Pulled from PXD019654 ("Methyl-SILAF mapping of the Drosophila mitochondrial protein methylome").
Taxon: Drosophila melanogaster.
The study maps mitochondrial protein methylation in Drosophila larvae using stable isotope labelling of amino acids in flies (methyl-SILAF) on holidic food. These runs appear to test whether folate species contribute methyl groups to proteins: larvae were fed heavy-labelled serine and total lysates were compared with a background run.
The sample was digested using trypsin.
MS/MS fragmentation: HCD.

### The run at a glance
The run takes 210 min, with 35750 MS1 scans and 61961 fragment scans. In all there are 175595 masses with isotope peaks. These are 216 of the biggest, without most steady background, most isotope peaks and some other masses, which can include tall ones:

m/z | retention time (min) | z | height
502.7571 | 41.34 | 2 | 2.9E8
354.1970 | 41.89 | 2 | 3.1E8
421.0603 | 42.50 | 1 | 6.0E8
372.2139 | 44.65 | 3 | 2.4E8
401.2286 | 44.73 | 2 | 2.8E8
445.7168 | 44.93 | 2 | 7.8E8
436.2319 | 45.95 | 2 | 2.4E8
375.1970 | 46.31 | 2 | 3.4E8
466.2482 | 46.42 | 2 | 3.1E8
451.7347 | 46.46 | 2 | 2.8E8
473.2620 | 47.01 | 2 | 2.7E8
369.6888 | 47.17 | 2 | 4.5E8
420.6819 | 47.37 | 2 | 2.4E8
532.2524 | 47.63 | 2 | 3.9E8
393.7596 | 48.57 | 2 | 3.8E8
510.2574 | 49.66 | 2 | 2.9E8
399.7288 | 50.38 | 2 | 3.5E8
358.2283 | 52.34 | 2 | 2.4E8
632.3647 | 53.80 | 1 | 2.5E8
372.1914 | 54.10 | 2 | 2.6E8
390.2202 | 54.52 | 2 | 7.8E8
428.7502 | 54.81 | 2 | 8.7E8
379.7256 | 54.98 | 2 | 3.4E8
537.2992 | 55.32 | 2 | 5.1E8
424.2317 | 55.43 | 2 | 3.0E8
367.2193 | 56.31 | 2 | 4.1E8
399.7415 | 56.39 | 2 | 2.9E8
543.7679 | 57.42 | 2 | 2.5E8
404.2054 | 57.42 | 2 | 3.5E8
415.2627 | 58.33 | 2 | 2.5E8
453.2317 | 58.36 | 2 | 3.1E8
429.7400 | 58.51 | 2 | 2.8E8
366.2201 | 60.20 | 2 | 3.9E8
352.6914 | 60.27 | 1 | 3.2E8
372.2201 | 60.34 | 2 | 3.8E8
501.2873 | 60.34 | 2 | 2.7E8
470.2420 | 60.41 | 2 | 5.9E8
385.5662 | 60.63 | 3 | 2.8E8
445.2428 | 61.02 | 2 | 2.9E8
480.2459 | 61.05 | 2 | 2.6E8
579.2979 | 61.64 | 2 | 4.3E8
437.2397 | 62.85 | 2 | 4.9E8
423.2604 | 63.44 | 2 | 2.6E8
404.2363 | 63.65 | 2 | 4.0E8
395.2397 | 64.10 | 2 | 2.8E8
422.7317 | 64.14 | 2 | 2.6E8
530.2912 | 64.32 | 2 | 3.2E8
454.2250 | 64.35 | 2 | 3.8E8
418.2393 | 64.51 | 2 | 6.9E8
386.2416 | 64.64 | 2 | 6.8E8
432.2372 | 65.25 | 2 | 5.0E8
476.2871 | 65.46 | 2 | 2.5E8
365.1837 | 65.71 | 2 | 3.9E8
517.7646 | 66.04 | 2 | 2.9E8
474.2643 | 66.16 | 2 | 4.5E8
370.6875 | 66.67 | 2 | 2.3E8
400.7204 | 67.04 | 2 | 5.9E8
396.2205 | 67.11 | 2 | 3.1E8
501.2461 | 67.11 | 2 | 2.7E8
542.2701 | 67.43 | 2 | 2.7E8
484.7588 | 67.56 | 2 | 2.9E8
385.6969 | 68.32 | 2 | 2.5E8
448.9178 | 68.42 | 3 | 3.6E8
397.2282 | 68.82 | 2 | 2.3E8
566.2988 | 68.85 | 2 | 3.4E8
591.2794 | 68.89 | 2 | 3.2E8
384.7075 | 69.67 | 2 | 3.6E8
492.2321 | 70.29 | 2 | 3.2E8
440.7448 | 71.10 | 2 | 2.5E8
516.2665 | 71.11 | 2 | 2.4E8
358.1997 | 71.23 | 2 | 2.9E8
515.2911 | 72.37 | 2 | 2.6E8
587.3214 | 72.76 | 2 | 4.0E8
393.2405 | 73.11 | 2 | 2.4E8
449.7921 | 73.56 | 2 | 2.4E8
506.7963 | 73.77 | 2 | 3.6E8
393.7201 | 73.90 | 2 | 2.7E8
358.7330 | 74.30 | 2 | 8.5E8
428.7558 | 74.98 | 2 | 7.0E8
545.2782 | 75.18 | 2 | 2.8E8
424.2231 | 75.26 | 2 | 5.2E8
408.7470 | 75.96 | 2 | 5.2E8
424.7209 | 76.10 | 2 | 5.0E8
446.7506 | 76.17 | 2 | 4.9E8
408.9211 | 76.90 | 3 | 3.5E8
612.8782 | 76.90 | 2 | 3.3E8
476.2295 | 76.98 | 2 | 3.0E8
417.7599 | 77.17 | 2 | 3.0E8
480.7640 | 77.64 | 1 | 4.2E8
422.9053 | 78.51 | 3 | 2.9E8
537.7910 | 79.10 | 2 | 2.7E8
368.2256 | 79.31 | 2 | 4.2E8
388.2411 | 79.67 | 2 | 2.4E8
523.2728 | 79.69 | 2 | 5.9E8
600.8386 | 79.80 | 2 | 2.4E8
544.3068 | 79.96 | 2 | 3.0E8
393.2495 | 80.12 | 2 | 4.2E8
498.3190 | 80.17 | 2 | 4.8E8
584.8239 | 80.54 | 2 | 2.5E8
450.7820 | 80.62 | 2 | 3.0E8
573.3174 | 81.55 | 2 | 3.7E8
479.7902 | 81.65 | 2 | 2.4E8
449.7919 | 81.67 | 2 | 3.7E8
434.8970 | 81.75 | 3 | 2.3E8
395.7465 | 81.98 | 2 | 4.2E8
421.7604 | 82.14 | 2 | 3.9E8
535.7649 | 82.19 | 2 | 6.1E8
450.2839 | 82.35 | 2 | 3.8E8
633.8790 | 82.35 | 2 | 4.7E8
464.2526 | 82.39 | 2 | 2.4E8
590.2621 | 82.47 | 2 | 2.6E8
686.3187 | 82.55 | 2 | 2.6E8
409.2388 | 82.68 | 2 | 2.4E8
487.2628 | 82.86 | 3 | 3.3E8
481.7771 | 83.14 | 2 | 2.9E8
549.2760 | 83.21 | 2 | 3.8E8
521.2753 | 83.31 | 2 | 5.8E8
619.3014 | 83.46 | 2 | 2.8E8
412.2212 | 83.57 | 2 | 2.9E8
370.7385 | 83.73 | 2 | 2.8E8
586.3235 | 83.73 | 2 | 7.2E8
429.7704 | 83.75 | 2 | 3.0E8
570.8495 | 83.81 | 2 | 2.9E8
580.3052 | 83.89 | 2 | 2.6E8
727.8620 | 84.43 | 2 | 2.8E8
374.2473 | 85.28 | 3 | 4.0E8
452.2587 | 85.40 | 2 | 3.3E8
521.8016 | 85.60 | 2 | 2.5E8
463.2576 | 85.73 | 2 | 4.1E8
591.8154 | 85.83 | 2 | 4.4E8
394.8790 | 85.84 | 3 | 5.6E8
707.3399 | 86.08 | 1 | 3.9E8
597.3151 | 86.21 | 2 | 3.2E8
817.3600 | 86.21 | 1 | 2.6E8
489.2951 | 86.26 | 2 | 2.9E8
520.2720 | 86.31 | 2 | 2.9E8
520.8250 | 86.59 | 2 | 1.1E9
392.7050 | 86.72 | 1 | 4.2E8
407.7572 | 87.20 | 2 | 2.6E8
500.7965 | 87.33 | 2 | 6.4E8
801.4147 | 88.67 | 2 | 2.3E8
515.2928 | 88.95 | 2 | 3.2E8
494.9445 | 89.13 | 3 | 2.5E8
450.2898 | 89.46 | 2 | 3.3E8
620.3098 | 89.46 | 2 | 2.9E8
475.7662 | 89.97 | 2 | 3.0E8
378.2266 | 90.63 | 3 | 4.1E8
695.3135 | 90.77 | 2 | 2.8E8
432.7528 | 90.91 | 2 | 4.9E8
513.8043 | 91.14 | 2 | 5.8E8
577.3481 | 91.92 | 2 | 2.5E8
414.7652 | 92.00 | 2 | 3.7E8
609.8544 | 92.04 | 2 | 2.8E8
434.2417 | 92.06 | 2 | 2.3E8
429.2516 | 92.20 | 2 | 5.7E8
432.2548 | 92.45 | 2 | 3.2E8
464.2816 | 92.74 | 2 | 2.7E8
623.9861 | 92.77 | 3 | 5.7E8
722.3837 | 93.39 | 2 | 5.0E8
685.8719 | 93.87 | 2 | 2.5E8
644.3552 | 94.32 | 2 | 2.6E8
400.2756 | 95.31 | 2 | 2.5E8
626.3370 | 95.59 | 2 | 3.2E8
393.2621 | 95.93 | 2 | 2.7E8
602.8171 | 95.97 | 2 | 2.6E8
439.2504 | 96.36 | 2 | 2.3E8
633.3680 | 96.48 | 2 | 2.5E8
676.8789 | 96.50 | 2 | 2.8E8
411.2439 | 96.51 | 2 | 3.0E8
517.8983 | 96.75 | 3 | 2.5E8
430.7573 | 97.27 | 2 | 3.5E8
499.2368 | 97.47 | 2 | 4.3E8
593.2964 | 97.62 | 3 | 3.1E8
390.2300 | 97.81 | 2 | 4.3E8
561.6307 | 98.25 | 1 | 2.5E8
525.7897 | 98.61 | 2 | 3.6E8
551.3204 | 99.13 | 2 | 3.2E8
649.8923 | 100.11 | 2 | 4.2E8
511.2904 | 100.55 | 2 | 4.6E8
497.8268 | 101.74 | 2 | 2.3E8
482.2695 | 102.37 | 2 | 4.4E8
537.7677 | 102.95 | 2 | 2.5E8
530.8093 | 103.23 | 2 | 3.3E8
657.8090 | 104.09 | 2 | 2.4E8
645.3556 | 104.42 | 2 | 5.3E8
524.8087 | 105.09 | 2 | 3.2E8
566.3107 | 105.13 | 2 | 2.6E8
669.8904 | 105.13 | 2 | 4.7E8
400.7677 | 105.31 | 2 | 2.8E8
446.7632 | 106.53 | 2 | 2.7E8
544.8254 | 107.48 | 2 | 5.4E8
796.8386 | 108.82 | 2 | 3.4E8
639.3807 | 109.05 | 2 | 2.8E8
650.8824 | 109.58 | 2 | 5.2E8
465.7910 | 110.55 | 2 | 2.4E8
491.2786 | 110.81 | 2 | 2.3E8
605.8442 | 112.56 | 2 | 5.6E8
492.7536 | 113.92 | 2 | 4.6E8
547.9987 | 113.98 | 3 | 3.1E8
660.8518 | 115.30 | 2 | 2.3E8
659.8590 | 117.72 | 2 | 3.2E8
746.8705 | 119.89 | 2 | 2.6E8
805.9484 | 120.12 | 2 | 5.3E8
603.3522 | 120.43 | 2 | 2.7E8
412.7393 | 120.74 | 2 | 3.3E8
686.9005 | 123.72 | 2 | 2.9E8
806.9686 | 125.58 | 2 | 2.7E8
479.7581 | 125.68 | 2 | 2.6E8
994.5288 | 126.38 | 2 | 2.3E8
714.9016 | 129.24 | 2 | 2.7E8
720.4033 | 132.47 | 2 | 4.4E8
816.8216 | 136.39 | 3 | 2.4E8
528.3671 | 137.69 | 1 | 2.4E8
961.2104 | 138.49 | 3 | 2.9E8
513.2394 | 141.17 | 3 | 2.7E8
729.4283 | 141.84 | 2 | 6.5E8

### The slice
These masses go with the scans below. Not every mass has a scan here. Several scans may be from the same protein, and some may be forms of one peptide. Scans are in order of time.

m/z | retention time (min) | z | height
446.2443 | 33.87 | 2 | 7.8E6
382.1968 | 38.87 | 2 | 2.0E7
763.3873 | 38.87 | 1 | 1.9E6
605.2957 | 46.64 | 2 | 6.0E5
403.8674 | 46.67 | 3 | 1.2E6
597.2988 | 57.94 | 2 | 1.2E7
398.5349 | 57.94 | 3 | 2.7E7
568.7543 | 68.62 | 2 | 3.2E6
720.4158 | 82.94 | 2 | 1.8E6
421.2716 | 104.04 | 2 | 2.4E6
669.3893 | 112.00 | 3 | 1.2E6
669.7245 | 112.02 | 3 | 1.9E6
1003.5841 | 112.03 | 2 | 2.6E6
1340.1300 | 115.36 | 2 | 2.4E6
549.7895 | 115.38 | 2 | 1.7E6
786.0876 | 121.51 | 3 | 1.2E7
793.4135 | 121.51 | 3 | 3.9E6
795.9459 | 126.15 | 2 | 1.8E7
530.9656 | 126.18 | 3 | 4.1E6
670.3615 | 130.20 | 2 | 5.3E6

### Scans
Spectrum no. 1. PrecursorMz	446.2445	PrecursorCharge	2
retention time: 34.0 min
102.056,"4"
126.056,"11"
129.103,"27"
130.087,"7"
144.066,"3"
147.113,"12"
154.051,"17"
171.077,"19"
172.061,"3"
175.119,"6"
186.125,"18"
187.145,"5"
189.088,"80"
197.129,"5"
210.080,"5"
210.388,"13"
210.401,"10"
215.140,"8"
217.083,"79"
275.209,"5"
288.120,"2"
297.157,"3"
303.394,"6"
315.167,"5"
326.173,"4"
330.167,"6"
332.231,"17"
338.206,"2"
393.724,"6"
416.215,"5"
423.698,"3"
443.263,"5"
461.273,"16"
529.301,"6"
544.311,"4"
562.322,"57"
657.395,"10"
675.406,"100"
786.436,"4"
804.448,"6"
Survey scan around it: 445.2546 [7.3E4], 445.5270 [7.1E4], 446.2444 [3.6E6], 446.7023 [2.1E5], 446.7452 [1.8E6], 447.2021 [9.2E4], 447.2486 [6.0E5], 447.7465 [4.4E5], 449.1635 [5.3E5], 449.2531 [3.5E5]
Peak annotations: imm. E at 102.056 | y1-18 at 129.103 | y1-17 at 130.087 | y1 at 147.113 | GK internal at 186.125 | LT-28 internal at 187.145 | a2 at 189.088 | LT-18 internal at 197.129 | LT internal at 215.140 | b2 at 217.083 | y2 at 275.209 | TEG internal at 288.120 | EGK-18 internal at 297.157 | EGK internal at 315.167 | b3 at 330.167 | y3 at 332.231 | y6^2 at 338.206 | y7-18^2 at 393.724 | TEGK internal at 416.215 | y4-18 at 443.263 | y4 at 461.273 | y5-18 at 544.311 | y5 at 562.322 | y6-18 at 657.395 | y6 at 675.406 | y7-18 at 786.436 | y7 at 804.448
Leading candidate: SELTEGKK
Assignment confidence: high, 99%
Source protein: Elongation factor Tu (mEFTu1, A1Z9E3)

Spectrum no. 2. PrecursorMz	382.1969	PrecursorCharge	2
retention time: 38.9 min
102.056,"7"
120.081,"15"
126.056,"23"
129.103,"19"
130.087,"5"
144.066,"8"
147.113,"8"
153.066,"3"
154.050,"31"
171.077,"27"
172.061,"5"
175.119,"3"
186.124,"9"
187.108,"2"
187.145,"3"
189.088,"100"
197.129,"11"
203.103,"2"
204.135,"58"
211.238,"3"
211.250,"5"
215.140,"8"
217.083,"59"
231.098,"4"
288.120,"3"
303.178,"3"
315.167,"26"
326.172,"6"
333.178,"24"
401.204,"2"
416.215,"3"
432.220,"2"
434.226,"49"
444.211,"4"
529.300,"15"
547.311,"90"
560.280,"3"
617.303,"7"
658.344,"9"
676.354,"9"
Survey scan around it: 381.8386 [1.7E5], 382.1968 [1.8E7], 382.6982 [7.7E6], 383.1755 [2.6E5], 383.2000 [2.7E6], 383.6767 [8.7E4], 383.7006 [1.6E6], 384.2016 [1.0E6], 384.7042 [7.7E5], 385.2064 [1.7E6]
Relative to scan 1, the neutral mass is about 128.10 Da lighter. The peaks in common include scan 1's b2 and y1. Shifted by that mass: scan 1's y3 to 204.135 (y2 here), y4 to 333.178 (y3 here), y5 to 434.226 (y4 here), y6 to 547.311 (y5 here), y7 to 676.354 (y6 here).
Peak annotations: imm. E at 102.056 | y1-18 at 129.103 | y1-17 at 130.087 | y1 at 147.113 | y2-18 at 186.124 | y2-17 at 187.108 | LT-28 internal at 187.145 | a2 at 189.088 | LT-18 internal at 197.129 | TE-28 internal at 203.103 | y2 at 204.135 | LT internal at 215.140 | b2 at 217.083 | TE internal at 231.098 | TEG internal at 288.120 | y3-18 at 315.167 | y3 at 333.178 | LTEG internal at 401.204 | y4-18 at 416.215 | y4 at 434.226 | y5-18 at 529.300 | y5 at 547.311 | y6-18 at 658.344 | y6 at 676.354
Leading candidate: SELTEGK
Assignment confidence: high, 99%
Source protein: Elongation factor Tu (mEFTu1, A1Z9E3)

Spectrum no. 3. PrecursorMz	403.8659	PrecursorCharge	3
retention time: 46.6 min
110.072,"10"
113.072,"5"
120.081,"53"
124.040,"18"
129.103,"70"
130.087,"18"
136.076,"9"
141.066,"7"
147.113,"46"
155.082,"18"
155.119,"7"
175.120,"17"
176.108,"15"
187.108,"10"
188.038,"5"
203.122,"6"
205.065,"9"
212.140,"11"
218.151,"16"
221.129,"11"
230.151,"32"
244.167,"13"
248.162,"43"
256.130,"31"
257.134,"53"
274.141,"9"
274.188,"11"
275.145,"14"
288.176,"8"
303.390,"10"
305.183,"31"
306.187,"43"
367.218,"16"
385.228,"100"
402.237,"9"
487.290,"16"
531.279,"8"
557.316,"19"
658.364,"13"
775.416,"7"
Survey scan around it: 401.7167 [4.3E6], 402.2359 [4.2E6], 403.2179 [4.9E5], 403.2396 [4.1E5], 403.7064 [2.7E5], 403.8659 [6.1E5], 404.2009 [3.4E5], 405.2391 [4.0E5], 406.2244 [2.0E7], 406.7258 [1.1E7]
Peak annotations: y1-18 at 129.103 | y1-17 at 130.087 | b2-64 at 141.066 | y1 at 147.113 | y4-17^2 at 187.108 | b2 at 205.065 | y5 at 487.290 | y7 at 775.416
Leading candidate: GM[+15.9949]VMC[+57.0215]KPGSVK
Assignment confidence: medium, 80%
Next best: GMVM[+15.9949]C[+57.0215]KPGSVK (very low, 10%)
Same sequence; the site is what is uncertain.
Source protein: Elongation factor Tu (mEFTu1, A1Z9E3)

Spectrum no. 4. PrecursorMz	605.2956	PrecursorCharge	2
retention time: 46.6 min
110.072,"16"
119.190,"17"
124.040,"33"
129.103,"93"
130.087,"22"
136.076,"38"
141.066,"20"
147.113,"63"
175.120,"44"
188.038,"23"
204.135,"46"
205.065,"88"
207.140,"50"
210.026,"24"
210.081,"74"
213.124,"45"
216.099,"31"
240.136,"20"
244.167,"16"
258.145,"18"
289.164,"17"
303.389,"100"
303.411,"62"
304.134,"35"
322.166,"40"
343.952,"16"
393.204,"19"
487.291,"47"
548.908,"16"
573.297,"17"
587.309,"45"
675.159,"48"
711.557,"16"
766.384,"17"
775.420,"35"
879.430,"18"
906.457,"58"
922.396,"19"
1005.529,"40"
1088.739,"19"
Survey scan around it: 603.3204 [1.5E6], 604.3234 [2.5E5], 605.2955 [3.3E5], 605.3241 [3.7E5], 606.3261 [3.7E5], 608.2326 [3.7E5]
Peak annotations: y1-18 at 129.103 | y1-17 at 130.087 | b2-64 at 141.066 | y1 at 147.113 | b2 at 205.065 | b3-64 at 240.136 | b3 at 304.134 | y5 at 487.291 | parent-64^2 at 573.297 | y7 at 775.420 | y8 at 906.457 | y9 at 1005.529
Leading candidate: GM[+15.9949]VMC[+57.0215]KPGSVK
Assignment confidence: high, 99%
Source protein: Elongation factor Tu (mEFTu1, A1Z9E3)

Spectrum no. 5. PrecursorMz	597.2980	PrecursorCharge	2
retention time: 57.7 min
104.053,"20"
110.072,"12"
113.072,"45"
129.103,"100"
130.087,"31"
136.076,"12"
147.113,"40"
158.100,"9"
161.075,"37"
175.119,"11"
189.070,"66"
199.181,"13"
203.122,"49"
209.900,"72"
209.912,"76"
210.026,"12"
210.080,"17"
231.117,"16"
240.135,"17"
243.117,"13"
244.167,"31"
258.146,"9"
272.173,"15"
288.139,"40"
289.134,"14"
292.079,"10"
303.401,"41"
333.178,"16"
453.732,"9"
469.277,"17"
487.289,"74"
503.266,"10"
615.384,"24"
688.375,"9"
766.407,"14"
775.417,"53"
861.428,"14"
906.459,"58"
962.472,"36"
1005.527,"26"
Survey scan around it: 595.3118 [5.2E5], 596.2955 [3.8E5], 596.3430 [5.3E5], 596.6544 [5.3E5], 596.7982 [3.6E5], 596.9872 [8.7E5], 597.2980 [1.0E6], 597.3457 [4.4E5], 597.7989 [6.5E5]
Compared with scan 4, this peptide measures about 16.00 Da lighter. The peaks in common include that scan's y1, y5, y7, y8 and y9. Moved by the same mass: scan 4's b2 to 189.070, b3 to 288.139.
Peak annotations: imm. M at 104.053 | y1-18 at 129.103 | y1-17 at 130.087 | y1 at 147.113 | a2 at 161.075 | b2 at 189.070 | MV-28 internal at 203.122 | MV internal at 231.117 | b3 at 288.139 | C[+57.0215]K internal at 289.134 | MC[+57.0215] internal at 292.079 | y8^2 at 453.732 | y5-18 at 469.277 | y5 at 487.289 | y9^2 at 503.266 | y6 at 615.384 | y7 at 775.417 | y8 at 906.459 | y9 at 1005.527
Leading candidate: GMVMC[+57.0215]KPGSVK
Assignment confidence: high, 99%
Source protein: Elongation factor Tu (mEFTu1, A1Z9E3)

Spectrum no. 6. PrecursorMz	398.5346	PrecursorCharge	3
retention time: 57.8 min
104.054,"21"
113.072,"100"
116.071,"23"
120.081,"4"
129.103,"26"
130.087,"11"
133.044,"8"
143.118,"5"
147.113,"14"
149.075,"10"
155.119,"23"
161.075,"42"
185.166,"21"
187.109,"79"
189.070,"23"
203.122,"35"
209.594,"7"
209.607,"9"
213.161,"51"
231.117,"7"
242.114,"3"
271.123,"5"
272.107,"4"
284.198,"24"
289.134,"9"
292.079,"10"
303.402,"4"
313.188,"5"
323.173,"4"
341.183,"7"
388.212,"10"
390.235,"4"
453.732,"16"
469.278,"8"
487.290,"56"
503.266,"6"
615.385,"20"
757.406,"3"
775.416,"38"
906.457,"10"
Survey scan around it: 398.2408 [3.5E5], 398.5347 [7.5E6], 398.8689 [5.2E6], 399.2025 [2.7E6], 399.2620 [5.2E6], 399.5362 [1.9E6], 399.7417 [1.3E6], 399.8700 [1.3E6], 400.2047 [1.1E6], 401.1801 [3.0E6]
The same neutral mass as scan 5, at another charge and at about the same time. Shared peaks include scan 5's b2, y1, y5, y6, y7, y8, y8^2 and y9^2.
Peak annotations: imm. M at 104.054 | y1-18 at 129.103 | y1-17 at 130.087 | imm. C(cam) at 133.044 | y1 at 147.113 | a2 at 161.075 | y4-17^2 at 187.109 | b2 at 189.070 | MV-28 internal at 203.122 | MV internal at 231.117 | PGS internal at 242.114 | C[+57.0215]K internal at 289.134 | MC[+57.0215] internal at 292.079 | PGSV internal at 341.183 | y7^2 at 388.212 | y4 at 390.235 | y8^2 at 453.732 | y5-18 at 469.278 | y5 at 487.290 | y9^2 at 503.266 | y6 at 615.385 | y7-18 at 757.406 | y7 at 775.416 | y8 at 906.457
Leading candidate: GMVMC[+57.0215]KPGSVK
Assignment confidence: high, 99%
Source protein: Elongation factor Tu (mEFTu1, A1Z9E3)

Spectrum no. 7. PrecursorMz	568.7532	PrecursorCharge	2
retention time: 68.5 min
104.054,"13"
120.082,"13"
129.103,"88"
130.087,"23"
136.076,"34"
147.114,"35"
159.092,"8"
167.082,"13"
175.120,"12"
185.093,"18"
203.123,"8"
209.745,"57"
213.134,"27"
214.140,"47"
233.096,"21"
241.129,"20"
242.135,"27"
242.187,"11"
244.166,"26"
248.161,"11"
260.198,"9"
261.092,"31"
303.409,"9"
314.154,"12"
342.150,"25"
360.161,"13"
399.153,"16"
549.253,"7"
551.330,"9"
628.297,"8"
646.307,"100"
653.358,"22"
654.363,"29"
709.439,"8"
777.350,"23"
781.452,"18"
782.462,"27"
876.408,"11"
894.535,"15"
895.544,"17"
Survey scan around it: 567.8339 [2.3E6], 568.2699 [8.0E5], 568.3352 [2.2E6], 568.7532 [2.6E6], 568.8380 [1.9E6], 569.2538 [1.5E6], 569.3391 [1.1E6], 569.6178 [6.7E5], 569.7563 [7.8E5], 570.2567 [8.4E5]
Peak annotations: imm. M at 104.054 | y1-18 at 129.103 | y1-17 at 130.087 | y1 at 147.114 | a2 at 233.096 | y2 at 248.161 | b2 at 261.092 | b3-18 at 342.150 | b3 at 360.161 | PGED internal at 399.153 | y5 at 549.253 | y6-18 at 628.297 | y6 at 646.307 | y7 at 777.350
Leading candidate: EMVMPGEDTK
Assignment confidence: high, 99%
Source protein: Elongation factor Tu (mEFTu1, A1Z9E3)

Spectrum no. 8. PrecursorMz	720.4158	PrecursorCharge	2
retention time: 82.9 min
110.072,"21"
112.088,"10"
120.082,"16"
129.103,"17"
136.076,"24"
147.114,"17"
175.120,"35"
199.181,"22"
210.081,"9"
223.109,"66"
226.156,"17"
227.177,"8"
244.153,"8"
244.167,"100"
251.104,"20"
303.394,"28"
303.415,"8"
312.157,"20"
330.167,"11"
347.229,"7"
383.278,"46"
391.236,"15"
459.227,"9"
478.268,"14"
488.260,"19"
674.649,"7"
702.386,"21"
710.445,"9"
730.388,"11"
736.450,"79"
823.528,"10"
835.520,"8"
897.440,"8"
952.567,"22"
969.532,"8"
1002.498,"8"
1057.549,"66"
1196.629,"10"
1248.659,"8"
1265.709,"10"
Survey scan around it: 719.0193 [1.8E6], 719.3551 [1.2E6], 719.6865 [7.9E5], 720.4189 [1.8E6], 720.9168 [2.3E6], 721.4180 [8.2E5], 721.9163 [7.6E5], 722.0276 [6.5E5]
Peak annotations: imm. R-17 at 112.088 | y1 at 175.120 | a2 at 199.181 | b2 at 227.177 | b3 at 383.278 | y4 at 488.260 | b6 at 710.445 | y6 at 730.388 | b7 at 823.528 | b8 at 952.567 | y9 at 1057.549 | y10-17 at 1196.629 | b11 at 1265.709
Leading candidate: LIRPMVLEQGQR
Assignment confidence: high, 99%
Source protein: Elongation factor Tu (mEFTu1, A1Z9E3)

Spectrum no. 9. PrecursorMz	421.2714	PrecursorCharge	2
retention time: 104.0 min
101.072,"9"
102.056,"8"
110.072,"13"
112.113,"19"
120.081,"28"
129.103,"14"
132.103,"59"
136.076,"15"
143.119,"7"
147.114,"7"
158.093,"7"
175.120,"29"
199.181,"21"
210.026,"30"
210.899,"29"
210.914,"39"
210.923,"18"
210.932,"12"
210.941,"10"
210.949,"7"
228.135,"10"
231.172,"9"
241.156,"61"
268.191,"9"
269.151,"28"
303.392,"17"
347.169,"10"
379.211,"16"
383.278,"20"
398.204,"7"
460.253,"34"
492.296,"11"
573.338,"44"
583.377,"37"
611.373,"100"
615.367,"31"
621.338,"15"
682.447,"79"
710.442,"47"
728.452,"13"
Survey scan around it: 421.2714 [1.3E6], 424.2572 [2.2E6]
Relative to scan 8, the neutral mass is about 598.29 Da lighter. The peaks in common include that scan's b3 and b6. Moved by the same mass: scan 8's y6 to 132.103 (y1 here).
Peak annotations: y1 at 132.103 | a2 at 199.181 | y2 at 231.172 | b3 at 383.278 | a5 at 583.377 | b5 at 611.373 | y5 at 615.367 | a6 at 682.447 | b6 at 710.442 | y6 at 728.452
Leading candidate: LIRPMVL
Assignment confidence: high, 98%
Source protein: Elongation factor Tu (mEFTu1, A1Z9E3)

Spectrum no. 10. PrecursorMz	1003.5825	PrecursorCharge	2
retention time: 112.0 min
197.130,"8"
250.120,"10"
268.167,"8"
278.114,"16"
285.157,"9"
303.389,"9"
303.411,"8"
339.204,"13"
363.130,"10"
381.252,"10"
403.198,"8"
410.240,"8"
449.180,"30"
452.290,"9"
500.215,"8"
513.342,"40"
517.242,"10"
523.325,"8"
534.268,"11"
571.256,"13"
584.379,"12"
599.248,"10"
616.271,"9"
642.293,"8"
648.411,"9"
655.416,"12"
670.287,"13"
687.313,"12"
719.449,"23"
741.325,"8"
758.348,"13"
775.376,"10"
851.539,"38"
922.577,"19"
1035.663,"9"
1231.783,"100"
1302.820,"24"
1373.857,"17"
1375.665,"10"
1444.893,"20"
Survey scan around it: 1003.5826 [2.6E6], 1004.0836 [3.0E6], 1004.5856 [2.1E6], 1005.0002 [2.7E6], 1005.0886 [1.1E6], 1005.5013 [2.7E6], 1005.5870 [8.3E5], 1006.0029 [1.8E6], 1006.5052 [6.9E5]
Peak annotations: PV internal at 197.130 | a2 at 250.120 | APV internal at 268.167 | b2 at 278.114 | NGI internal at 285.157 | AAPV internal at 339.204 | APVI internal at 381.252 | b4 at 449.180 | y5 at 513.342 | y6 at 584.379 | b6-17 at 616.271 | y7 at 655.416 | b7-17 at 687.313 | b8-17 at 758.348 | b8 at 775.376 | y9 at 851.539 | y10 at 922.577 | y11 at 1035.663 | y13 at 1231.783 | y14 at 1302.820 | y15 at 1373.857 | y16 at 1444.893
Leading candidate: NYNGIAAAPVIAPVAAPVVAK
Assignment confidence: high, 99%
Source protein: GEO07833p1 (Dmel\CG18294, Q9VVZ7)

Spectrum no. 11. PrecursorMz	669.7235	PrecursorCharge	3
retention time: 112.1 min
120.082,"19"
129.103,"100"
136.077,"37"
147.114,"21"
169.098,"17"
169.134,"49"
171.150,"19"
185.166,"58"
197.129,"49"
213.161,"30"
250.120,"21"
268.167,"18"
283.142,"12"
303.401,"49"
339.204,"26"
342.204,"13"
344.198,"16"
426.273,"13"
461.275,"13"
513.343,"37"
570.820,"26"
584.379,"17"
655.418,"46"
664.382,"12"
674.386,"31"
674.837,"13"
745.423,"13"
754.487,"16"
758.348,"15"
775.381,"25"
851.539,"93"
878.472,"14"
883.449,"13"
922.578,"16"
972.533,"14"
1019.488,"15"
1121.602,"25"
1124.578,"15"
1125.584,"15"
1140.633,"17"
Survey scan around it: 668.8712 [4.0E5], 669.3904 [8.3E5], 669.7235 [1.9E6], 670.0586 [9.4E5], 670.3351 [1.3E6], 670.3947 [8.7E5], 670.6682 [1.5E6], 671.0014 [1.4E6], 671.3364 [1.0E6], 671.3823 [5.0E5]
Peak annotations: y1-18 at 129.103 | imm. Y at 136.077 | y1 at 147.114 | a2 at 250.120 | APV internal at 268.167 | AAPV internal at 339.204 | y9^2 at 426.273 | y5 at 513.343 | y6 at 584.379 | y7 at 655.418 | y8 at 754.487 | b8-17 at 758.348 | b8 at 775.381 | y9 at 851.539 | y10 at 922.578
Leading candidate: NYNGIAAAPVIAPVAAPVVAK isolated at M+1
Assignment confidence: fairly high, 90%
Source protein: GEO07833p1 (Dmel\CG18294, Q9VVZ7)

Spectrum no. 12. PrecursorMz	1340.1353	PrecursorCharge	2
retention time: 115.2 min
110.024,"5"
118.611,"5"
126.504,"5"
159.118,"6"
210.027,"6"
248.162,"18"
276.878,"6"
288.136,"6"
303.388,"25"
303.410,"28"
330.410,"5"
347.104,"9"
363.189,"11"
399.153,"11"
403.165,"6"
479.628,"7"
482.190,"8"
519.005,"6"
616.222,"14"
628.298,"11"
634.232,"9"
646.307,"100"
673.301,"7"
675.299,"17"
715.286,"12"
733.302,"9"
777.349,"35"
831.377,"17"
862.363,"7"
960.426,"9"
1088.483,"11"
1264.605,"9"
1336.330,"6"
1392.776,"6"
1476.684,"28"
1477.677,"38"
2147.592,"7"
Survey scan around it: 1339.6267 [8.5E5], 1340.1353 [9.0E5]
Peak annotations: y2 at 248.162 | b2 at 288.136 | DC[+57.0215]A internal at 347.104 | y3 at 363.189 | PGED internal at 399.153 | b3 at 403.165 | b5-18 at 616.222 | y6-18 at 628.298 | b5 at 634.232 | y6 at 646.307 | b6-18 at 715.286 | b6 at 733.302 | y7 at 777.349 | b8 at 960.426 | b9 at 1088.483 | y11 at 1264.605 | y13 at 1476.684 | y13 M+1 at 1477.677
Leading candidate: TWDC[+57.0215]AVQVQIPDKEMVMPGEDTK isolated at M+2
Assignment confidence: high, 99%
Source protein: Elongation factor Tu (mEFTu1, A1Z9E3)

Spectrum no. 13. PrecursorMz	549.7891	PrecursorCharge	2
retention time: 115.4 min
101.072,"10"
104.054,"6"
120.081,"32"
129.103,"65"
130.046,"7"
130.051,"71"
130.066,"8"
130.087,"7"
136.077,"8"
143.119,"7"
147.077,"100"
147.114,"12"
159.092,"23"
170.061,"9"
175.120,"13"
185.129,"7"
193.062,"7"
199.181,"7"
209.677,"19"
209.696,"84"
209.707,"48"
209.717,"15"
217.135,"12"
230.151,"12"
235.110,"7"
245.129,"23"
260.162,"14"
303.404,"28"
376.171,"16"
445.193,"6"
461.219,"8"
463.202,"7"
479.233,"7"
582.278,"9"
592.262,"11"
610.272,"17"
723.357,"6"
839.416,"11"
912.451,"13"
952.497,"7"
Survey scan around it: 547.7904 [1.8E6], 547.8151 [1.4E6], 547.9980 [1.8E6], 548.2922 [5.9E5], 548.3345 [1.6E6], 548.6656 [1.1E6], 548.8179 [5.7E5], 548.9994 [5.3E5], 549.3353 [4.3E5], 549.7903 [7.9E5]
Peak annotations: imm. Q at 101.072 | imm. M at 104.054 | imm. F at 120.081 | y1-17 at 130.051 | y1 at 147.077 | b2 at 230.151 | y2 at 260.162 | PFM internal at 376.171 | PFMS internal at 463.202 | MSFI internal at 479.233 | PFMSF internal at 610.272 | PFMSFI internal at 723.357 | b7 at 839.416 | b8 at 952.497
Leading candidate: TKPFMSFIQ
Assignment confidence: very low, 35%
Source protein: Elongation factor Tu (mEFTu1, A1Z9E3), if the peptide is right

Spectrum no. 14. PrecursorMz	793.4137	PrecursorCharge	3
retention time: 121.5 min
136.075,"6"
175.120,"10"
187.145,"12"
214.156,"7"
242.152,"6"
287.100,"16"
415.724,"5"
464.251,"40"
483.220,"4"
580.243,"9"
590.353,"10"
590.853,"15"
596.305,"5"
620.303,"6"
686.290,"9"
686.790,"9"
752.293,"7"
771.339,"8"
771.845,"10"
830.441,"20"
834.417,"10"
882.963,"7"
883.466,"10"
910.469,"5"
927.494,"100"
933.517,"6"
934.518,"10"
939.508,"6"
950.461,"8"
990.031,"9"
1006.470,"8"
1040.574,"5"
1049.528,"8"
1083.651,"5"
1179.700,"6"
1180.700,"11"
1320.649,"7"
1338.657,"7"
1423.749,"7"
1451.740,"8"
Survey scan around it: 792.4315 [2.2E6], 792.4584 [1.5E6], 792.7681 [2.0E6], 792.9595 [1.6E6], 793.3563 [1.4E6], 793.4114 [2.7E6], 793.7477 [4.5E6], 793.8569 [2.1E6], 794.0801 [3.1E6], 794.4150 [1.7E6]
Peak annotations: none made
Leading candidate: not identified

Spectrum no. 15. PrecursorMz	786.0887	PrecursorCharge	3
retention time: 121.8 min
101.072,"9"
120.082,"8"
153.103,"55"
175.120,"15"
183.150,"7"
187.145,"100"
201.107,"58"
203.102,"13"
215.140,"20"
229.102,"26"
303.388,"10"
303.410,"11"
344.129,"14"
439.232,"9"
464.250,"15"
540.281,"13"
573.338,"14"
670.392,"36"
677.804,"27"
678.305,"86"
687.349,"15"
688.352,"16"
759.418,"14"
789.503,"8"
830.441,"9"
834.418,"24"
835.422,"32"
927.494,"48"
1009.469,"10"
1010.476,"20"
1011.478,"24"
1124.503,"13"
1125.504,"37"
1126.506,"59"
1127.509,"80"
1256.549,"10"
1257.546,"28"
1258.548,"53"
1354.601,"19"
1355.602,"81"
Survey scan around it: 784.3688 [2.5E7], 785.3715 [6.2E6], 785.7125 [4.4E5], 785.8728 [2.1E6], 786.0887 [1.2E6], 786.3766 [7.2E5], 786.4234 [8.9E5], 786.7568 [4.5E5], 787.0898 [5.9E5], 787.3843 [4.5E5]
Peak annotations: imm. Q at 101.072 | y1 at 175.120 | y8^2 at 464.250 | y7 at 830.441 | y8 at 927.494
Leading candidate: DGNLTLGTGVVTSTLPPLTESQR
Assignment confidence: low, 60%
Source protein: Elongation factor Tu (mEFTu1, A1Z9E3), if the peptide is right

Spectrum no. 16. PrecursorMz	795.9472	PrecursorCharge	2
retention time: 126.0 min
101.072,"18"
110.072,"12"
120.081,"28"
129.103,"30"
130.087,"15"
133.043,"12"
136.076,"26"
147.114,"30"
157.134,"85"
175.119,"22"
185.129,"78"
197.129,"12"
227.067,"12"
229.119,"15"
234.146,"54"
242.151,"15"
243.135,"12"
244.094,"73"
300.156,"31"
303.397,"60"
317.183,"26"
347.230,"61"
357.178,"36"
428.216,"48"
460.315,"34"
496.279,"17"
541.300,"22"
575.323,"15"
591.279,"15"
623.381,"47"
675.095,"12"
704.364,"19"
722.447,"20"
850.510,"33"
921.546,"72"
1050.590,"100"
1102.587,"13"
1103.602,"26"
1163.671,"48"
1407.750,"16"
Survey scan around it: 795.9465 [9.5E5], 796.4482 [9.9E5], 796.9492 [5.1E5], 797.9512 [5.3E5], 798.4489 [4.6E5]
Peak annotations: imm. Q at 101.072 | y1-18 at 129.103 | y1-17 at 130.087 | imm. Y at 136.076 | y1 at 147.114 | a2 at 157.134 | b2 at 185.129 | LD internal at 229.119 | y2 at 234.146 | QL internal at 242.151 | LE internal at 243.135 | DQ internal at 244.094 | b3 at 300.156 | y3 at 347.230 | LDQ internal at 357.178 | b4 at 428.216 | y4 at 460.315 | b5 at 541.300 | y5 at 623.381 | y6 at 722.447 | y7 at 850.510 | y8 at 921.546 | y9 at 1050.590 | y10 at 1163.671
Leading candidate: ALDQLEAQVYILSK
Assignment confidence: high, 99%
Source protein: Elongation factor Tu (mEFTu1, A1Z9E3)

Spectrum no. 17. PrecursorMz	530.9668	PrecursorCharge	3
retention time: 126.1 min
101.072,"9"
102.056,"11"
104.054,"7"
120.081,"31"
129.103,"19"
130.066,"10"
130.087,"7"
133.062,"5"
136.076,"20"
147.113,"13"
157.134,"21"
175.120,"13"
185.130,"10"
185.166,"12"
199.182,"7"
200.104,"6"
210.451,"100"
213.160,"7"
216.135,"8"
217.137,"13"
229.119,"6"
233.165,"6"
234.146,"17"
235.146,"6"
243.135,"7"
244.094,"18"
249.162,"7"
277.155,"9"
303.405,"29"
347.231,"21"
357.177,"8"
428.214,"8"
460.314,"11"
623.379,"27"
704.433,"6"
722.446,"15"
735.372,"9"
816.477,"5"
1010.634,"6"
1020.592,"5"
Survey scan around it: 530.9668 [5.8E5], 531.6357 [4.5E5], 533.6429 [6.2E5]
The same neutral mass as scan 16, at another charge and at about the same time. Recurring here: scan 16's b2, b4, y1, y2, y3, y4, y5 and y6.
Peak annotations: imm. Q at 101.072 | imm. E at 102.056 | y1-18 at 129.103 | y1-17 at 130.087 | imm. Y at 136.076 | y1 at 147.113 | a2 at 157.134 | b2 at 185.130 | y2-18 at 216.135 | y2 at 234.146 | y3 at 347.231 | LDQ internal at 357.177 | b4 at 428.214 | y4 at 460.314 | y5 at 623.379 | y6-18 at 704.433 | y6 at 722.446
Leading candidate: ALDQLEAQVYILSK
Assignment confidence: high, 99%
Source protein: Elongation factor Tu (mEFTu1, A1Z9E3)

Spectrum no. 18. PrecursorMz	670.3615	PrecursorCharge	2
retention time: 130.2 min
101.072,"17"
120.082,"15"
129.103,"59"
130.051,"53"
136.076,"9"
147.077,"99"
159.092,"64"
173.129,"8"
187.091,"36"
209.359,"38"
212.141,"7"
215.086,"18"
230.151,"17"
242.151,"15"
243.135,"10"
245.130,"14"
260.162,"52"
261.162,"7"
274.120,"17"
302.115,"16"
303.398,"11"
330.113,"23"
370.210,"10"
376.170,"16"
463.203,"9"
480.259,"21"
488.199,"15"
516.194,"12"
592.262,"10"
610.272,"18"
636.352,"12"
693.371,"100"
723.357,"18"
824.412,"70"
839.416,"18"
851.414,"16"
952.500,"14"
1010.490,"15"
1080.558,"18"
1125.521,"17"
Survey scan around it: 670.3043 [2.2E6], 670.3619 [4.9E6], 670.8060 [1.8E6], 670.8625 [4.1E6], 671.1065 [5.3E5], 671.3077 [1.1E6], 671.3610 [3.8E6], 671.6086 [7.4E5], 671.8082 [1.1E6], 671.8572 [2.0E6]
Peak annotations: imm. Q at 101.072 | imm. F at 120.082 | y1-17 at 130.051 | y1 at 147.077 | b2-18 at 212.141 | b2 at 230.151 | y2-18 at 242.151 | y2-17 at 243.135 | y2 at 260.162 | y3-18 at 370.210 | PFM internal at 376.170 | PFMS internal at 463.203 | PFMSF internal at 610.272 | PFMSFI internal at 723.357 | b7 at 839.416 | b8 at 952.500 | b9 at 1080.558
Leading candidate: TKPFMSFIQLQ
Assignment confidence: high, 98%
Source protein: Elongation factor Tu (mEFTu1, A1Z9E3)

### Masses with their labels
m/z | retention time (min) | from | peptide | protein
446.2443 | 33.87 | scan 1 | SELTEGKK | mEFTu1
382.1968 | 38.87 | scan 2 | SELTEGK | mEFTu1
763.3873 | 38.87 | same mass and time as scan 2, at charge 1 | SELTEGK | mEFTu1
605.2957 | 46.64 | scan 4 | GM[+15.9949]VMC[+57.0215]KPGSVK | mEFTu1
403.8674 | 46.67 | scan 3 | GM[+15.9949]VMC[+57.0215]KPGSVK (site uncertain) | mEFTu1
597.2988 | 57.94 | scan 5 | GMVMC[+57.0215]KPGSVK | mEFTu1
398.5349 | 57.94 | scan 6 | GMVMC[+57.0215]KPGSVK | mEFTu1
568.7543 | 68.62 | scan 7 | EMVMPGEDTK | mEFTu1
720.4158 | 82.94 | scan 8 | LIRPMVLEQGQR | mEFTu1
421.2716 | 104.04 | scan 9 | LIRPMVL | mEFTu1
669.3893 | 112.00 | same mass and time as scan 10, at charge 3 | NYNGIAAAPVIAPVAAPVVAK | GEO07833p1 (Q9VVZ7)
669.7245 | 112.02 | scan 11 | NYNGIAAAPVIAPVAAPVVAK isolated at M+1 | GEO07833p1 (Q9VVZ7)
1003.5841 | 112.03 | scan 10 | NYNGIAAAPVIAPVAAPVVAK | GEO07833p1 (Q9VVZ7)
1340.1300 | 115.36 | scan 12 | TWDC[+57.0215]AVQVQIPDKEMVMPGEDTK isolated at M+2 | mEFTu1
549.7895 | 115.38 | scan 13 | TKPFMSFIQ (only a guess) | mEFTu1, if the peptide is right
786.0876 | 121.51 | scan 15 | DGNLTLGTGVVTSTLPPLTESQR (uncertain) | mEFTu1, if the peptide is right
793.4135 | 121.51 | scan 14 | unknown | -
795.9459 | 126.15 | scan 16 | ALDQLEAQVYILSK | mEFTu1
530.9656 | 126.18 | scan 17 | ALDQLEAQVYILSK | mEFTu1
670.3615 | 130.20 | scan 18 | TKPFMSFIQLQ | mEFTu1

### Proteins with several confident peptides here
- Scans 1, 2, 3, 4, 5, 6, 7, 8, 9, 12, 16, 17 and 18: 9 peptides of Elongation factor Tu (mEFTu1, A1Z9E3). These scans cover residues 361-385, 391-401, 406-428, 433-444 and 472-479 of its 489 residues. Scans 13 and 15 may belong here too.